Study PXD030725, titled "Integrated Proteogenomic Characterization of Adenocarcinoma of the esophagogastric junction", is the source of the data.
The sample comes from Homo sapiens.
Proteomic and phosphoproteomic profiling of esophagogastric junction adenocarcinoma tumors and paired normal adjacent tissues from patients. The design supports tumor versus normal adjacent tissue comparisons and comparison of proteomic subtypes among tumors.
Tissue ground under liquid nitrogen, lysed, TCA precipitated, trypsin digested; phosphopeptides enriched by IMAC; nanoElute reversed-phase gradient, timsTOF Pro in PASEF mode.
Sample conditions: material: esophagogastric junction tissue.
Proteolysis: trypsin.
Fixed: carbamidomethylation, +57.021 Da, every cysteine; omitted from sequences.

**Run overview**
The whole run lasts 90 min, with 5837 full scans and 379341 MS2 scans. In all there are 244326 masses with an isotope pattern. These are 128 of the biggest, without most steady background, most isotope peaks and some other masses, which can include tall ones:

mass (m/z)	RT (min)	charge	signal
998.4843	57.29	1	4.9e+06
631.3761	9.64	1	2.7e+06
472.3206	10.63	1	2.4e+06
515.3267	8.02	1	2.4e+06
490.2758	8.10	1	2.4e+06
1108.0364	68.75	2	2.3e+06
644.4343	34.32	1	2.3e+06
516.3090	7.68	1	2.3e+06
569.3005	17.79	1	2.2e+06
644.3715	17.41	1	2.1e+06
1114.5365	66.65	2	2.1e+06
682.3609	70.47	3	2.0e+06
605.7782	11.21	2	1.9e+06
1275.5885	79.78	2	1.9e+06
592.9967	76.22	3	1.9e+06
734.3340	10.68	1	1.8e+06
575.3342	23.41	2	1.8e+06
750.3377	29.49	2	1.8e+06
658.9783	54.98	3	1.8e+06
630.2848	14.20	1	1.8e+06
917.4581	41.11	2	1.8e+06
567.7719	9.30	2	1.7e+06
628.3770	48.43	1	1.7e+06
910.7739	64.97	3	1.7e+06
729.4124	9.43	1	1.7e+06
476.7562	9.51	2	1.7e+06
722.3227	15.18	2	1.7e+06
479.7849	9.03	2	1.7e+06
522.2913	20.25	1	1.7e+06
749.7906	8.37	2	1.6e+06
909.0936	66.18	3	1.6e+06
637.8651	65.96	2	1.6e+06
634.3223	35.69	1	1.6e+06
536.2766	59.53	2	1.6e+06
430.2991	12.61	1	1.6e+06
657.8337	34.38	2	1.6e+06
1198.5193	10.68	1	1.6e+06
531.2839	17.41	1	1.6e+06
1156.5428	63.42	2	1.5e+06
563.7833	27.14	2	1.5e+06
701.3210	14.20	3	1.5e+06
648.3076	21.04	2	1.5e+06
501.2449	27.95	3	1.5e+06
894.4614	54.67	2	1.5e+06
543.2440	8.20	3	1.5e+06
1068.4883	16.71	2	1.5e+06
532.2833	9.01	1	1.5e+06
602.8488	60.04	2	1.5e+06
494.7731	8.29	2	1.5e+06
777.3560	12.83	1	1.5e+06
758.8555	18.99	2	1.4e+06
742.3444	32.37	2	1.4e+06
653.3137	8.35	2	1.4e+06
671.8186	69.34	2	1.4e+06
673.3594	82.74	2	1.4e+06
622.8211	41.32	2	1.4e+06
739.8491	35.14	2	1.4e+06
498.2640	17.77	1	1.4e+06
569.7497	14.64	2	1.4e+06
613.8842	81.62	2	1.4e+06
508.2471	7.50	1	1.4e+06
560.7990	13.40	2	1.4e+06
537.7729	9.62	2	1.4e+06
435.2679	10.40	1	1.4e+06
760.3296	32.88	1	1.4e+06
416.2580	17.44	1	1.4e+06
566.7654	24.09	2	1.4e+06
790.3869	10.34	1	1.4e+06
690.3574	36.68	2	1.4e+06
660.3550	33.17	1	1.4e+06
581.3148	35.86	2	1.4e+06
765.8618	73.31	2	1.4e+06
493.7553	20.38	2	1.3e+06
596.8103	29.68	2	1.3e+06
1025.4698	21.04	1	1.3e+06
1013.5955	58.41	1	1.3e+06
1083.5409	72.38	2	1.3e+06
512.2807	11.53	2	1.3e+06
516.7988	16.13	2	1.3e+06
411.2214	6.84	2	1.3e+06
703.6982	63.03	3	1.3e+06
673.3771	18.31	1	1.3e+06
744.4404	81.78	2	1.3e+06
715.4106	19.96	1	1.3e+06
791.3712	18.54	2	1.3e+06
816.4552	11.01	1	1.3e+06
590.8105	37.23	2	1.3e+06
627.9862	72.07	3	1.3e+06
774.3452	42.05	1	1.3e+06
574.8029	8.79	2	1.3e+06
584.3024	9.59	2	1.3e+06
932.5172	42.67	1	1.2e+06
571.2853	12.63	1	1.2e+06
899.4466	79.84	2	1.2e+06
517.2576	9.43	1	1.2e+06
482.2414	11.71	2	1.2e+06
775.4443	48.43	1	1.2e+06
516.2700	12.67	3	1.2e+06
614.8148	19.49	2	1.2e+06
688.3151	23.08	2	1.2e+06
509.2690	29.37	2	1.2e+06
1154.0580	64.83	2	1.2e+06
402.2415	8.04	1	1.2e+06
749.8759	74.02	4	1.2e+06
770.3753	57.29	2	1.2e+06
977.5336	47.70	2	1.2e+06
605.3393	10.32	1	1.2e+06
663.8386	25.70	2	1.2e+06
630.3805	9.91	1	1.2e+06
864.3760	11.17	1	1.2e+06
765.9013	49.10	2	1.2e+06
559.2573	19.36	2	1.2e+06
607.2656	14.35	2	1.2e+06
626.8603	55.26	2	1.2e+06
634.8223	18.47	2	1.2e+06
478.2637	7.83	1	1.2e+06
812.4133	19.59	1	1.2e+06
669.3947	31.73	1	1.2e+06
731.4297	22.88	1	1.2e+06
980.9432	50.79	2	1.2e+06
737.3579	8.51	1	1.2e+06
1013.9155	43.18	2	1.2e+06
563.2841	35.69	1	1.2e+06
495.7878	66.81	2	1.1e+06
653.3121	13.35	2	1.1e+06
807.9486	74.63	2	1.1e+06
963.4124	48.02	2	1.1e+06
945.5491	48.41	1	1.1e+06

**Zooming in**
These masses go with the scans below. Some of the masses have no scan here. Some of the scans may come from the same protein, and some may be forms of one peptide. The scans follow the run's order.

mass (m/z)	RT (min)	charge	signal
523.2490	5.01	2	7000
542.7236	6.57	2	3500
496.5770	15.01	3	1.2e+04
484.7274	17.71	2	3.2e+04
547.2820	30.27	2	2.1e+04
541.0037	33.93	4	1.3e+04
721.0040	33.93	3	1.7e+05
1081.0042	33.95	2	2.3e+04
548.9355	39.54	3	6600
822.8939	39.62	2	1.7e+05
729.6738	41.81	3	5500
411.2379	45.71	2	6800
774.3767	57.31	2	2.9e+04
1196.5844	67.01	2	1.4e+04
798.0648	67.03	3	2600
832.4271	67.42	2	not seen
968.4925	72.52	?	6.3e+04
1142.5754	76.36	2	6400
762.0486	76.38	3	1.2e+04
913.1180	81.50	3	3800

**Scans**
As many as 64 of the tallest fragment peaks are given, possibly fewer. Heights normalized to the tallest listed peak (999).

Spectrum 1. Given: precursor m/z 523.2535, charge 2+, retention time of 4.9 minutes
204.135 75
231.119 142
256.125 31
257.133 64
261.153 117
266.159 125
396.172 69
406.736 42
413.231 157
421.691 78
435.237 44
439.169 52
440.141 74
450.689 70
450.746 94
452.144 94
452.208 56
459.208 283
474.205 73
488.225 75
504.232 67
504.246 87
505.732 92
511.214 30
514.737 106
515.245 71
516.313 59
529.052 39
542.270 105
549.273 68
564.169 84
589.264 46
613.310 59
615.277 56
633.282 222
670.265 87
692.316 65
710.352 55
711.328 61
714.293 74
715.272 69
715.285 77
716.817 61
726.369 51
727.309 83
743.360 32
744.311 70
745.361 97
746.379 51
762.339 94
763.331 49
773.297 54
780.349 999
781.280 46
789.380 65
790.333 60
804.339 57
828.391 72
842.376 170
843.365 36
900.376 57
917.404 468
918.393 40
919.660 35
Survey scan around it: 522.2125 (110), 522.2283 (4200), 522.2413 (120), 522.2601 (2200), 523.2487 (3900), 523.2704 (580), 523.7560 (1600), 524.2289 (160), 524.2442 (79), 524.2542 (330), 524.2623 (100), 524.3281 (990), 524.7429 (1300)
Peptide candidates:
1. KHFEANN[Deamidated]GK, probability 98%
Ions assigned: y2+ = 204.14, b2+ = 266.16, b3+ = 413.23, b7++ = 421.69, y8-NH3++ = 450.69, y8++ = 459.21, y5+ = 504.25, prec-NH3++ = 514.74, b4+ = 542.27, b5+ = 613.31, y6-H2O+ = 615.28, y6+ = 633.28, y7-H2O+ = 762.34, y7-NH3+ = 763.33, y7+ = 780.35, b7+ = 842.38, y8-NH3+ = 900.38, y8+ = 917.40

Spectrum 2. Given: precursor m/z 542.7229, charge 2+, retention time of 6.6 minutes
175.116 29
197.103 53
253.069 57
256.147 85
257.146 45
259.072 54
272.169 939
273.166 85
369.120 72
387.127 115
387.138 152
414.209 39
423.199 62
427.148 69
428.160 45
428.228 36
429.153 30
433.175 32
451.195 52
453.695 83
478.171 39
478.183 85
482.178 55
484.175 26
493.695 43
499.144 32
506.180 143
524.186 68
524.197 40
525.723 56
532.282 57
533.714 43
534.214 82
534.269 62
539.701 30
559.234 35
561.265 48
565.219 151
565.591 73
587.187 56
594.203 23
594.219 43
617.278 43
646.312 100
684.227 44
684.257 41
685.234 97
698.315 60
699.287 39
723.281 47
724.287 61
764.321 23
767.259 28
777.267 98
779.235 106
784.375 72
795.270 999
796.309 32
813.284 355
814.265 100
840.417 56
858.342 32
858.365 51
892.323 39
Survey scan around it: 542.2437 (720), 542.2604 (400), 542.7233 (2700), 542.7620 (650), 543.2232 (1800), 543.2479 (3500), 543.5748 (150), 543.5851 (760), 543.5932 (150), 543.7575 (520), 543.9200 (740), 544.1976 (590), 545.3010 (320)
Peptide candidates:
1. EPCHSSDPR, probability 99%
Ions assigned: y1+ = 175.12, y2+ = 272.17, b3-H2O+ = 369.12, b3+ = 387.14, int PCHS = 482.18, b4-H2O+ = 506.18, b4+ = 524.20, prec-H2O++ = 533.71, prec-NH3++ = 534.21, y5+ = 561.27, y6+ = 698.32, b7-H2O+ = 795.27, b7+ = 813.28, y7+ = 858.34, b8-H2O+ = 892.32

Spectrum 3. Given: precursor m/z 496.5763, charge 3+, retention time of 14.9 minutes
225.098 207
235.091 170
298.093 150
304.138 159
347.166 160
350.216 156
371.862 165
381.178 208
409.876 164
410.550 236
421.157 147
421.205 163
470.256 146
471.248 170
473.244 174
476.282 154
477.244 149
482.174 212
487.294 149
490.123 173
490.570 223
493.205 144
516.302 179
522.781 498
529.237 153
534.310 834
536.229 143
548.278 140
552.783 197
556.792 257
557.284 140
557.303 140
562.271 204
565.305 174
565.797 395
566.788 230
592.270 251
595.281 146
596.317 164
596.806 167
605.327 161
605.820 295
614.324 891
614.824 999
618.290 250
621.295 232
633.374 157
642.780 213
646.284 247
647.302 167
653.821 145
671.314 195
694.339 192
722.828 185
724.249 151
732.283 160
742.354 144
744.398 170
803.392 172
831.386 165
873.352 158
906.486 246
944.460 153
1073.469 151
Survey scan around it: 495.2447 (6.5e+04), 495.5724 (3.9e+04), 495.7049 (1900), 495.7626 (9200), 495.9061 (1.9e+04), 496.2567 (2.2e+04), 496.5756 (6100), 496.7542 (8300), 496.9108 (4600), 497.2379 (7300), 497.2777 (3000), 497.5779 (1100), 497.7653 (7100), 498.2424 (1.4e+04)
Peptide candidates:
1. EMPSHCLVHLHK, probability 98%
Ions assigned: int LVH = 350.22, prec-H2O+++ = 490.57, y4-H2O+ = 516.30, y4+ = 534.31, y9-H2O++ = 556.79, y9-NH3++ = 557.28, y9++ = 565.80, y10-H2O++ = 605.33, y10-NH3++ = 605.82, y10++ = 614.32, y10++ iso1 = 614.82, y5+ = 633.37, b11++ = 671.31, b6-H2O+ = 724.25, y7+ = 906.49, b9-H2O+ = 1073.47

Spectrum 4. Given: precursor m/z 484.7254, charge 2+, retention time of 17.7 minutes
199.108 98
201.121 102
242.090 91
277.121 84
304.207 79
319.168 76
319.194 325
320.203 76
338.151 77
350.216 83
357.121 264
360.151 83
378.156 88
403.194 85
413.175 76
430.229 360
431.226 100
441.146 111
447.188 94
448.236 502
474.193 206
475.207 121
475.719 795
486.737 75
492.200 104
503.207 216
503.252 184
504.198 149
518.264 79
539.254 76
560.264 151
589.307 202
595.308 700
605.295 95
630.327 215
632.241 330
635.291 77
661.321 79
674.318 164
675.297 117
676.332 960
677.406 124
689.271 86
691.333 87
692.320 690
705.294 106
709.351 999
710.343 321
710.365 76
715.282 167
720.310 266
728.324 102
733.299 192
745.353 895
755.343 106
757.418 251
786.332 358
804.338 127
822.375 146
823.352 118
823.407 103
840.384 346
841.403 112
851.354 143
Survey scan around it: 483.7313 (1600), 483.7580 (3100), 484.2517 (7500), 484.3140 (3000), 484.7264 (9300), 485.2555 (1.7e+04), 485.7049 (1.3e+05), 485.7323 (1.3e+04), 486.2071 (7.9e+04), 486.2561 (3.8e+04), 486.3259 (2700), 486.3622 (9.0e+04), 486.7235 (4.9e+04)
Peptide candidates: unidentified

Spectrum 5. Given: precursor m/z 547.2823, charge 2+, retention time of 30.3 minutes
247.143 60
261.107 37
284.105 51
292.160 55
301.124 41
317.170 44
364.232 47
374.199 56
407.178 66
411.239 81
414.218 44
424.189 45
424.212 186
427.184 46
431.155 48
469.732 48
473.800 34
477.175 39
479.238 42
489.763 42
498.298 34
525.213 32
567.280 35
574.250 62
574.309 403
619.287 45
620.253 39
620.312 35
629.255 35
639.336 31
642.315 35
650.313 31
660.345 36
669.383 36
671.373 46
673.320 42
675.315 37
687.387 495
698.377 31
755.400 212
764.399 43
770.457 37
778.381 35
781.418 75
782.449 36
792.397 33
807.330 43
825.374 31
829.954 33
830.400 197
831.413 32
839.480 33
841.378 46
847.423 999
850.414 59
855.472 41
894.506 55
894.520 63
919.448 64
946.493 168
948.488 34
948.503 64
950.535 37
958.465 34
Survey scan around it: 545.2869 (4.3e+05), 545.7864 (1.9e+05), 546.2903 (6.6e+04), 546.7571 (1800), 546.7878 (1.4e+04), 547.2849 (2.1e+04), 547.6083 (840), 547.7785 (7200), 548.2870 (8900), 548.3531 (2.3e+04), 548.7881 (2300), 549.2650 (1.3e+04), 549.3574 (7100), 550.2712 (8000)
Peptide candidates:
1. FVCIYHVR, probability 99%
Ions assigned: b2+ = 247.14, b3+ = 407.18, y3+ = 411.24, y6++ = 424.21, y4+ = 574.31, y5+ = 687.39, y6-NH3+ = 830.40, y6+ = 847.42, b7+ = 919.45, y7+ = 946.49

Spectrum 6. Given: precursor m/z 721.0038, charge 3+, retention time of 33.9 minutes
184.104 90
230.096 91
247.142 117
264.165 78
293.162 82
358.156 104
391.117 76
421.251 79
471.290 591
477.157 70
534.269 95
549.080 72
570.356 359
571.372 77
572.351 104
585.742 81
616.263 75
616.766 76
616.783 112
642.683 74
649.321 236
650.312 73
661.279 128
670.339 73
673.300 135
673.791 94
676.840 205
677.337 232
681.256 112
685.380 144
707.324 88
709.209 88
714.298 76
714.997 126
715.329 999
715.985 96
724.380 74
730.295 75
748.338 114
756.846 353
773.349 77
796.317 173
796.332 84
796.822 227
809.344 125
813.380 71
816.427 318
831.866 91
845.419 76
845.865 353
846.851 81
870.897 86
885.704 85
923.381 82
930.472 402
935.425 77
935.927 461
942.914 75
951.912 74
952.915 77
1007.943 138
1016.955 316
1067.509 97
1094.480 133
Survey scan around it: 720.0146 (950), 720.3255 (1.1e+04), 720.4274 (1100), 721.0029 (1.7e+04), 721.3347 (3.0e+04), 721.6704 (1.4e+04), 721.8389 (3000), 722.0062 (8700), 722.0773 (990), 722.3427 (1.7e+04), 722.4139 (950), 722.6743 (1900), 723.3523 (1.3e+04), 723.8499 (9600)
Peptide candidates:
1. KYEDICPSTHNMDVPNIK, probability 99%
Ions assigned: y4+ = 471.29, y9++ = 534.27, y5+ = 570.36, b10++ = 616.26, b10++ iso1 = 616.77, b5+ = 649.32, b11++ = 673.30, y12++ = 676.84, y12++ iso1 = 677.34, y6+ = 685.38, prec-H2O+++ = 715.00, prec-NH3+++ = 715.33, b12-NH3++ = 730.30, y13-NH3++ = 748.34, y13++ = 756.85, b13++ = 796.33, b6+ = 809.34, y14++ = 813.38, y7+ = 816.43, b14++ = 845.87, y15++ = 870.90, y8+ = 930.47, y16++ = 935.43, b16-NH3++ = 942.91, b17++ = 1007.94, y17++ = 1016.96, b9+ = 1094.48

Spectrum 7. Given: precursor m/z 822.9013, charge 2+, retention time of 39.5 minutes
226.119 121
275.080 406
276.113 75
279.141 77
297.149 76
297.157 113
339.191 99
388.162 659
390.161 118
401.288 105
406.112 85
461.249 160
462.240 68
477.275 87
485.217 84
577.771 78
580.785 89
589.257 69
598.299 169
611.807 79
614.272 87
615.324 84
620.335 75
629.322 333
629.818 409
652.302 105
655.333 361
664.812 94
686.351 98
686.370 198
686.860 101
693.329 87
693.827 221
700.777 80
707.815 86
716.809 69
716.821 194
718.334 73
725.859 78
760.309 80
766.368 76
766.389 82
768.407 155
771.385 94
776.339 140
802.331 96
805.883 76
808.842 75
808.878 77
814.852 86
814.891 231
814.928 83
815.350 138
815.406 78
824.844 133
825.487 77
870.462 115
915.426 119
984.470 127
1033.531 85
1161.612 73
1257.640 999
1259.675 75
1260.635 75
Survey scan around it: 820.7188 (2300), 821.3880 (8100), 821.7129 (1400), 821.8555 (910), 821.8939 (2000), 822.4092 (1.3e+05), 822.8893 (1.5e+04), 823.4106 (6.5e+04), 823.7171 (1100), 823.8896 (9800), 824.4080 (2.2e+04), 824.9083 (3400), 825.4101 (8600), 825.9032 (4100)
Peptide candidates:
1. NCIPQYTLGHWQK, probability 99%
Ions assigned: b2+ = 275.08, b3+ = 388.16, y3+ = 461.25, b4+ = 485.22, y9++ = 580.79, y4+ = 598.30, y10++ = 629.32, y5+ = 655.33, y6+ = 768.41, b6+ = 776.34, y10+ = 1257.64

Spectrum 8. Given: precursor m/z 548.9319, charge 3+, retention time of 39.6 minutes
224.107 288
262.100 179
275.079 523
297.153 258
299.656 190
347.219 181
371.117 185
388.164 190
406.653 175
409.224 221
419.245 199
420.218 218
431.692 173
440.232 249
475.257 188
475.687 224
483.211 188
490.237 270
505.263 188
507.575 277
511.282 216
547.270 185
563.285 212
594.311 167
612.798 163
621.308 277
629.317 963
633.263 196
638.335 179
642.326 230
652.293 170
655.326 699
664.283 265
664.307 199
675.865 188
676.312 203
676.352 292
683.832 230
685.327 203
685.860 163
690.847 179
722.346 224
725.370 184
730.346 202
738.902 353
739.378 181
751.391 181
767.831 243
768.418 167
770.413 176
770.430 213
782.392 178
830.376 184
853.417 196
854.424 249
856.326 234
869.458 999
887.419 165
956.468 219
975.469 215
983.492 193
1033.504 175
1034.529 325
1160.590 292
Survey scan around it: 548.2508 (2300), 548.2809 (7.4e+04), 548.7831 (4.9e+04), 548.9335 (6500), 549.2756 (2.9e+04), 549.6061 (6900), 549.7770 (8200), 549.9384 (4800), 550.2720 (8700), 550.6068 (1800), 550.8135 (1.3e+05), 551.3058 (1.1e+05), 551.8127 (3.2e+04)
The same neutral mass as scan 7, in a different charge state and at about the same time. Recurring here: scan 7's b2+, b3+, y5+, y6+ and y10++.
Peptide candidates:
1. NCIPQYTLGHWQK, probability 99%
Ions assigned: b2+ = 275.08, y4++ = 299.66, b3+ = 388.16, y10++ = 629.32, y5+ = 655.33, y11++ = 685.86, y6-NH3+ = 751.39, y6+ = 768.42, y7+ = 869.46, y9+ = 1160.59

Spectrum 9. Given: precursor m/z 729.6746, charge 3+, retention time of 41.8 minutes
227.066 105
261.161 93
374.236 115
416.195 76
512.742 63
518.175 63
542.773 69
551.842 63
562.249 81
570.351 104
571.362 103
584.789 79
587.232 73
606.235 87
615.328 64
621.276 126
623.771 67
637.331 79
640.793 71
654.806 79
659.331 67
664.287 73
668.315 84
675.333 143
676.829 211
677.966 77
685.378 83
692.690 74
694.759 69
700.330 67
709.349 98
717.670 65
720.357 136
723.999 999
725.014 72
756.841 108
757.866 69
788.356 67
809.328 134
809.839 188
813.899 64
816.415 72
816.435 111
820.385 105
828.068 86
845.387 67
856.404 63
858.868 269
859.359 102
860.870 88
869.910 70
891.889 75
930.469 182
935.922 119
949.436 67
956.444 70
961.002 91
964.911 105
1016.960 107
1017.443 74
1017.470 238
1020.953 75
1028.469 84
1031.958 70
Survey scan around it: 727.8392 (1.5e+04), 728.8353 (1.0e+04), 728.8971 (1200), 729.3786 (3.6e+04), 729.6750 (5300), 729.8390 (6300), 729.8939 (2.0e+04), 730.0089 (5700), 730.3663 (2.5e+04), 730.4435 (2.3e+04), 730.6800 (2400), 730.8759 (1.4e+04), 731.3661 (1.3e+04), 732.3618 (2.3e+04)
Relative to scan 6, this peptide measures about 26.01 Da heavier. The peaks in common include scan 6's y5+, y6+, y7+, y8+, y12++, y13++ and y17++. Shifted by that mass, divided by the ion's charge: that scan's b5+ to 675.33, b13++ to 809.33, b14++ to 858.87, b17++ to 1020.95.
Peptide candidates:
1. [Delta:H(2)C(2)]-KYEDICPSTHNMDVPNIK, probability 75%
2. other, probability 25%
Ions assigned: y3+ = 374.24, b4+ = 562.25, y5+ = 570.35, y10++ = 584.79, y12-NH3++ = 668.32, b5+ = 675.33, y12++ = 676.83, y6+ = 685.38, prec-NH3+++ = 724.00, y13++ = 756.84, b13++ = 809.33, y7+ = 816.44, b14++ = 858.87, y8+ = 930.47, y17++ = 1016.96, y17++ iso1 = 1017.47, b17++ = 1020.95

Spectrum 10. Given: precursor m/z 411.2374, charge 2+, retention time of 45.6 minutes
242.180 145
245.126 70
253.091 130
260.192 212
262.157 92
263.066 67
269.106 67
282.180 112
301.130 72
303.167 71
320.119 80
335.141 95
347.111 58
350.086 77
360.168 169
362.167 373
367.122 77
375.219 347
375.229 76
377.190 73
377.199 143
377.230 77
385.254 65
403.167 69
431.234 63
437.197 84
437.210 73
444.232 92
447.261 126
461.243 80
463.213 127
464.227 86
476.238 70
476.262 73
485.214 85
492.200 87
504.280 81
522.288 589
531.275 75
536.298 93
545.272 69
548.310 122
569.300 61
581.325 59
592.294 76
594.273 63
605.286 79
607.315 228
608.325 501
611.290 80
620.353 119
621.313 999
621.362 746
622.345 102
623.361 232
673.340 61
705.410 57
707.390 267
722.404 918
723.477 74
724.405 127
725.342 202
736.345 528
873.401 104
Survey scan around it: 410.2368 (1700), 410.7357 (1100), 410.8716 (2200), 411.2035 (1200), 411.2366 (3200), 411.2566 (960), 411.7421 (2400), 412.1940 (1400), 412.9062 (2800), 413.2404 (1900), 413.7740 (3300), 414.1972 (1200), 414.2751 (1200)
Peptide candidates:
1. VTVFDLK, probability 75%
2. other, probability 25%
Ions assigned: y2+ = 260.19, b3-H2O+ = 282.18, int VFD = 362.17, y3+ = 375.22, b4+ = 447.26, int TVFD = 463.21, y4-H2O+ = 504.28, y4+ = 522.29, y5+ = 621.36, y6+ = 722.40

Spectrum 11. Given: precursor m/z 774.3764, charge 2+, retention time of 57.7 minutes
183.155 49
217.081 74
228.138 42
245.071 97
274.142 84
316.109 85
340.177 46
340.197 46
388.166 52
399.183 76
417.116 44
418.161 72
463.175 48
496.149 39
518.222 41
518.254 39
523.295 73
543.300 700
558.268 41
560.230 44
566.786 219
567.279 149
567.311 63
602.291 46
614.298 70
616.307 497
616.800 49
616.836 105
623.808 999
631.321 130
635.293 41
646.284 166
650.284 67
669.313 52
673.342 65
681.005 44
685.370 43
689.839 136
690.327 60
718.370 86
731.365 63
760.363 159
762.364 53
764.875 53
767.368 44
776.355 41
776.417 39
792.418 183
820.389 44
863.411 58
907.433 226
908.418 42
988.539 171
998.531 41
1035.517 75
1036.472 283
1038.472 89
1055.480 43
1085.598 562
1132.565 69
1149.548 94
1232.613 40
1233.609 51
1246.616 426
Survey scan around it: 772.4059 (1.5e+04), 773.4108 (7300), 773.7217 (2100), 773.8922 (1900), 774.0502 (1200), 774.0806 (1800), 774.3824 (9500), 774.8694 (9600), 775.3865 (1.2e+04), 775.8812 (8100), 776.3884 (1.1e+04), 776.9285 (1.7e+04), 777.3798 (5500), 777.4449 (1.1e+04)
Peptide candidates:
1. DSVPLEFECINPK, probability 99%
Ions assigned: a3+ = 274.14, y3-H2O+ = 340.20, int CIN = 388.17, b4+ = 399.18, y5-NH3+ = 614.30, y10++ = 623.81, y5+ = 631.32, y11++ = 673.34, y6+ = 760.36, y7+ = 907.43, y8+ = 1036.47, y9+ = 1149.55, y10+ = 1246.62

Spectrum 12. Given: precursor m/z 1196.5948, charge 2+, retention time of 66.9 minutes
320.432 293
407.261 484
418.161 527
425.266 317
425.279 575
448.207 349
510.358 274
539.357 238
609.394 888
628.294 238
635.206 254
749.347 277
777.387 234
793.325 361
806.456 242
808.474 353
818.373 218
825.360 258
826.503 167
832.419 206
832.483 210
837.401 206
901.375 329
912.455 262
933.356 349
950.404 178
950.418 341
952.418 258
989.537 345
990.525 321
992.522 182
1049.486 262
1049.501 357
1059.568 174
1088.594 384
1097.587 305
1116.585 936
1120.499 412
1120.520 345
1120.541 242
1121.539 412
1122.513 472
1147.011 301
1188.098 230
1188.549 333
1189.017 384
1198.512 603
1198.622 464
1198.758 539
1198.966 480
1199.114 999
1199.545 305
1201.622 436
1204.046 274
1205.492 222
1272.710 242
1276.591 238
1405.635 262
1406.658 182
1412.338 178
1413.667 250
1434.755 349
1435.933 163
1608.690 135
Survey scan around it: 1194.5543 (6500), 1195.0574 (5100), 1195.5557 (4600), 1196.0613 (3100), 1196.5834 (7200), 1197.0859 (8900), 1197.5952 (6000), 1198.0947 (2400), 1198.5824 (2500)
Peptide candidates:
1. LPLTLAGASYEGVAVNDCIESGR, probability 90%
Ions assigned: b4-H2O+ = 407.26, b4+ = 425.28, y4+ = 448.21, b6+ = 609.39, y8-NH3+ = 933.36, y8+ = 950.40, y9+ = 1049.49, a11+ = 1088.59, b11+ = 1116.59, y10+ = 1120.50, prec-NH3++ = 1188.10, y12+ = 1276.59, y13+ = 1405.64

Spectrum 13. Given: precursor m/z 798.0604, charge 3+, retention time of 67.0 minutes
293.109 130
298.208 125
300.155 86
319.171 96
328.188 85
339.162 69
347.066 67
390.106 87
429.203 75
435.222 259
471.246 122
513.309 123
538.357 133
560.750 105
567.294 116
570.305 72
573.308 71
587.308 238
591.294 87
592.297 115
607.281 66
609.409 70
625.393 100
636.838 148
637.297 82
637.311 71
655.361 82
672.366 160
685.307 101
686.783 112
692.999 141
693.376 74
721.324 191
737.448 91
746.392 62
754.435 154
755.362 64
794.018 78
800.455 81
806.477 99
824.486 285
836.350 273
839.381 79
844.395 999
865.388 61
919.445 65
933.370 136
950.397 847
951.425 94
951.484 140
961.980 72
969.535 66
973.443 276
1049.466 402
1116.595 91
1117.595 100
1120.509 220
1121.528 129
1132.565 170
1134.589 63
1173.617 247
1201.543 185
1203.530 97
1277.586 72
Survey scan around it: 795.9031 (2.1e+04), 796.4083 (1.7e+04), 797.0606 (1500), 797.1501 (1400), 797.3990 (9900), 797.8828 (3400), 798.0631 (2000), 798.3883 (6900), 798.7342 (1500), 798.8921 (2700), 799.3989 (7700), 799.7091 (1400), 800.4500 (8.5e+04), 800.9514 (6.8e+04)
The same neutral mass as scan 12, in a different charge state and at about the same time. Shared peaks include scan 12's b6+, b11+, y8+, y9+ and y10+.
Peptide candidates:
1. LPLTLAGASYEGVAVNDCIESGR, probability 99%
Ions assigned: y3+ = 319.17, int NDC = 390.11, b5+ = 538.36, y10++ = 560.75, b6+ = 609.41, y6+ = 721.32, b8+ = 737.45, b9-H2O+ = 806.48, b9+ = 824.49, y7+ = 836.35, y8-NH3+ = 933.37, y8+ = 950.40, b10-H2O+ = 969.54, y9+ = 1049.47, b11+ = 1116.60, b11+ iso1 = 1117.60, y10+ = 1120.51, b12+ = 1173.62, y11-H2O+ = 1201.54

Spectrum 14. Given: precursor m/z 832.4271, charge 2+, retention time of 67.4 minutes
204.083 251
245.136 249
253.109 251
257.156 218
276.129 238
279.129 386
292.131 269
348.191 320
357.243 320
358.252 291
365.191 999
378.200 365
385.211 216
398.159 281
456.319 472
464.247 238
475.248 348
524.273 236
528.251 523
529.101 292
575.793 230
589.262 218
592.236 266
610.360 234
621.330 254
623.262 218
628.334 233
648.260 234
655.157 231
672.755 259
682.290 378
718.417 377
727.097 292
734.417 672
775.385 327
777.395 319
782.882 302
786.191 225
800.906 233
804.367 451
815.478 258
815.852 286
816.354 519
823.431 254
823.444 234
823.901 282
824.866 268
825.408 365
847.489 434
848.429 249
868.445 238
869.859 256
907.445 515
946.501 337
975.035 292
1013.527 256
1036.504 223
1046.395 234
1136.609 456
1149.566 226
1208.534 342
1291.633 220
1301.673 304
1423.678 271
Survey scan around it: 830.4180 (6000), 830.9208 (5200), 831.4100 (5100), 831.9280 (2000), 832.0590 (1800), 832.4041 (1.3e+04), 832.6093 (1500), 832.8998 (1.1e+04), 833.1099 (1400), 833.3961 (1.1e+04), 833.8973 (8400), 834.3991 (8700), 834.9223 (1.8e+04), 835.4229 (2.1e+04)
Peptide candidates:
1. HNLYFEAAFDVPLK, probability 90%
Ions assigned: y3+ = 357.24, b3+ = 365.19, y4+ = 456.32, b4+ = 528.25, y6+ = 718.42, b6+ = 804.37, prec-H2O++ = 823.43, prec-NH3++ = 823.90, y10+ = 1136.61, b10+ = 1208.53

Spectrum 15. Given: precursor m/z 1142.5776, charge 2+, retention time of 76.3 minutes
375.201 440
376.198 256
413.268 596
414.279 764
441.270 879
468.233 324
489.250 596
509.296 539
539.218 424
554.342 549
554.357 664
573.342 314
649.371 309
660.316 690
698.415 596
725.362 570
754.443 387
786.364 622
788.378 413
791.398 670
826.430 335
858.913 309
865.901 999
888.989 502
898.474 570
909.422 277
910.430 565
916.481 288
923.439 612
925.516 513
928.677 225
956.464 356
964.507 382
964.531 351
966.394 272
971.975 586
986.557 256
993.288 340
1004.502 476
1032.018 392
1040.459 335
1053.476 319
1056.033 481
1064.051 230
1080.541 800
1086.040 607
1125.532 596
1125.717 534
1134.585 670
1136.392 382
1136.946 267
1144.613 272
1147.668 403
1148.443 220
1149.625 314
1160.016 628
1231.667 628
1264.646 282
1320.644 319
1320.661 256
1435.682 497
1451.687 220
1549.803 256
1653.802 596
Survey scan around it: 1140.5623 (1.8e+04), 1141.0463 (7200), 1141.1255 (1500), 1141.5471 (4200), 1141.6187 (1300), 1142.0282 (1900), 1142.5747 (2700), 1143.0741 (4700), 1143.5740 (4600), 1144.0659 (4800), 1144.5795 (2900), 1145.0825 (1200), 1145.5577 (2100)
Peptide candidates:
1. LLDVLSGHEGPISGLCFNPMK, probability 99%
Ions assigned: y3+ = 375.20, b4+ = 441.27, y4+ = 489.25, b5+ = 554.36, b7+ = 698.42, y16++ = 865.90, y7+ = 909.42, b9+ = 964.51, y18++ = 971.98, y9+ = 1053.48, y20++ = 1086.04, b12+ = 1231.67, y12+ = 1320.64

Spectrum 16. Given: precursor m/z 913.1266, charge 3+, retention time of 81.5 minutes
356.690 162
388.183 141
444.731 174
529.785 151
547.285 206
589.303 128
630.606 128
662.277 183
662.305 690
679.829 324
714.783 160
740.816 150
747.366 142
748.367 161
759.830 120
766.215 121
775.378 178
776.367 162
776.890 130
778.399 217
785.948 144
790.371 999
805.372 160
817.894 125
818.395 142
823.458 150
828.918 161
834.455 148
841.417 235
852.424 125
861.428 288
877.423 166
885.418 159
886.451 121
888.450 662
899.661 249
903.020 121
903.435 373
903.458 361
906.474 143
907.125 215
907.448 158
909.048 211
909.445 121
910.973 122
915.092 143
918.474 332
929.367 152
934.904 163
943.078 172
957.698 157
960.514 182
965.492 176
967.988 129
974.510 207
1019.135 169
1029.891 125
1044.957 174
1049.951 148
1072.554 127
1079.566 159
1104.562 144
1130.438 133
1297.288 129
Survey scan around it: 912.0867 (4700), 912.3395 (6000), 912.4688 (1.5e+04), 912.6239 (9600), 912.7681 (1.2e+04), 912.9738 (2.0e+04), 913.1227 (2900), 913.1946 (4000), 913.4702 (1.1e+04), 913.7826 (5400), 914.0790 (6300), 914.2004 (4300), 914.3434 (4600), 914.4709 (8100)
Peptide candidates:
1. RN[Deamidated]DFQLIGIQDGYLSLLQDSGEVR, probability 70%
2. RNDFQ[Deamidated]LIGIQDGYLSLLQDSGEVR, probability 15%
3. other, probability 15%
Ions assigned for the leading candidate: b6++ = 388.18, b7++ = 444.73, b9++ = 529.79, y5+ = 547.29, b5+ = 662.28, y6+ = 662.31, b12++ = 679.83, b6+ = 775.38, y7+ = 790.37, b15-H2O++ = 852.42, b15++ = 861.43, b7+ = 888.45, y8+ = 903.46, prec-H2O+++ = 907.13, prec-NH3+++ = 907.45, b16-NH3++ = 909.45, b17-H2O++ = 965.49, b17++ = 974.51

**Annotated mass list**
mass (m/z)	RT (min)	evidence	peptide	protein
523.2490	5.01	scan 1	KHFEANN[Deamidated]GK	LARS1
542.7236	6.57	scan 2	EPCHSSDPR	BTD
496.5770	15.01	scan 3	EMPSHCLVHLHK	PPOX
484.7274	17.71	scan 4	unassigned	-
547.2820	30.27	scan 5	FVCIYHVR	PWP2
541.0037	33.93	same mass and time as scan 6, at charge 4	KYEDICPSTHNMDVPNIK	EIF5A (or a close relative)
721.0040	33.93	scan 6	KYEDICPSTHNMDVPNIK	EIF5A (or a close relative)
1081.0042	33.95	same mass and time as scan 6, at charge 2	KYEDICPSTHNMDVPNIK	EIF5A (or a close relative)
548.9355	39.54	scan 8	NCIPQYTLGHWQK	PPOX
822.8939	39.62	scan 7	NCIPQYTLGHWQK	PPOX
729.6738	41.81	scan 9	[Delta:H(2)C(2)]-KYEDICPSTHNMDVPNIK (uncertain)	EIF5A (or a close relative), if the peptide is right
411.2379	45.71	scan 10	VTVFDLK (uncertain)	PWP2, if the peptide is right
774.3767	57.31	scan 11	DSVPLEFECINPK	CPNE2
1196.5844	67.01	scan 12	LPLTLAGASYEGVAVNDCIESGR	PPOX
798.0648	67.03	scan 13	LPLTLAGASYEGVAVNDCIESGR	PPOX
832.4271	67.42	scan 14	HNLYFEAAFDVPLK	BTD
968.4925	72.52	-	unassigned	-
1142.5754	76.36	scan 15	LLDVLSGHEGPISGLCFNPMK	PWP2
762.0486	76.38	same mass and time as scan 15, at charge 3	LLDVLSGHEGPISGLCFNPMK	PWP2
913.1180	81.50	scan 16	RN[Deamidated]DFQLIGIQDGYLSLLQDSGEVR (site uncertain)	EIF5A

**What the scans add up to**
- Scans 2 and 14: 2 peptides of Biotinidase (BTD, P43251). These scans cover residues 177-185 and 213-226 of its 543 residues.
- Scans 3, 7, 8, 12 and 13: 3 peptides of Protoporphyrinogen oxidase (PPOX, P50336). These scans cover residues 405-429 and 442-464 of its 477 residues.
- Scans 5 and 15: 2 peptides of Periodic tryptophan protein 2 homolog (PWP2, Q15269). These scans cover residues 493-513 and 628-635 of its 919 residues. Scan 10 may belong here too.
- Scans 6 and 16: 2 peptides of Eukaryotic translation initiation factor 5A-1 (EIF5A, P63241). These scans cover residues 68-109 of its 154 residues. 1 of the peptides could also come from a close relative. Scan 9 may belong here too.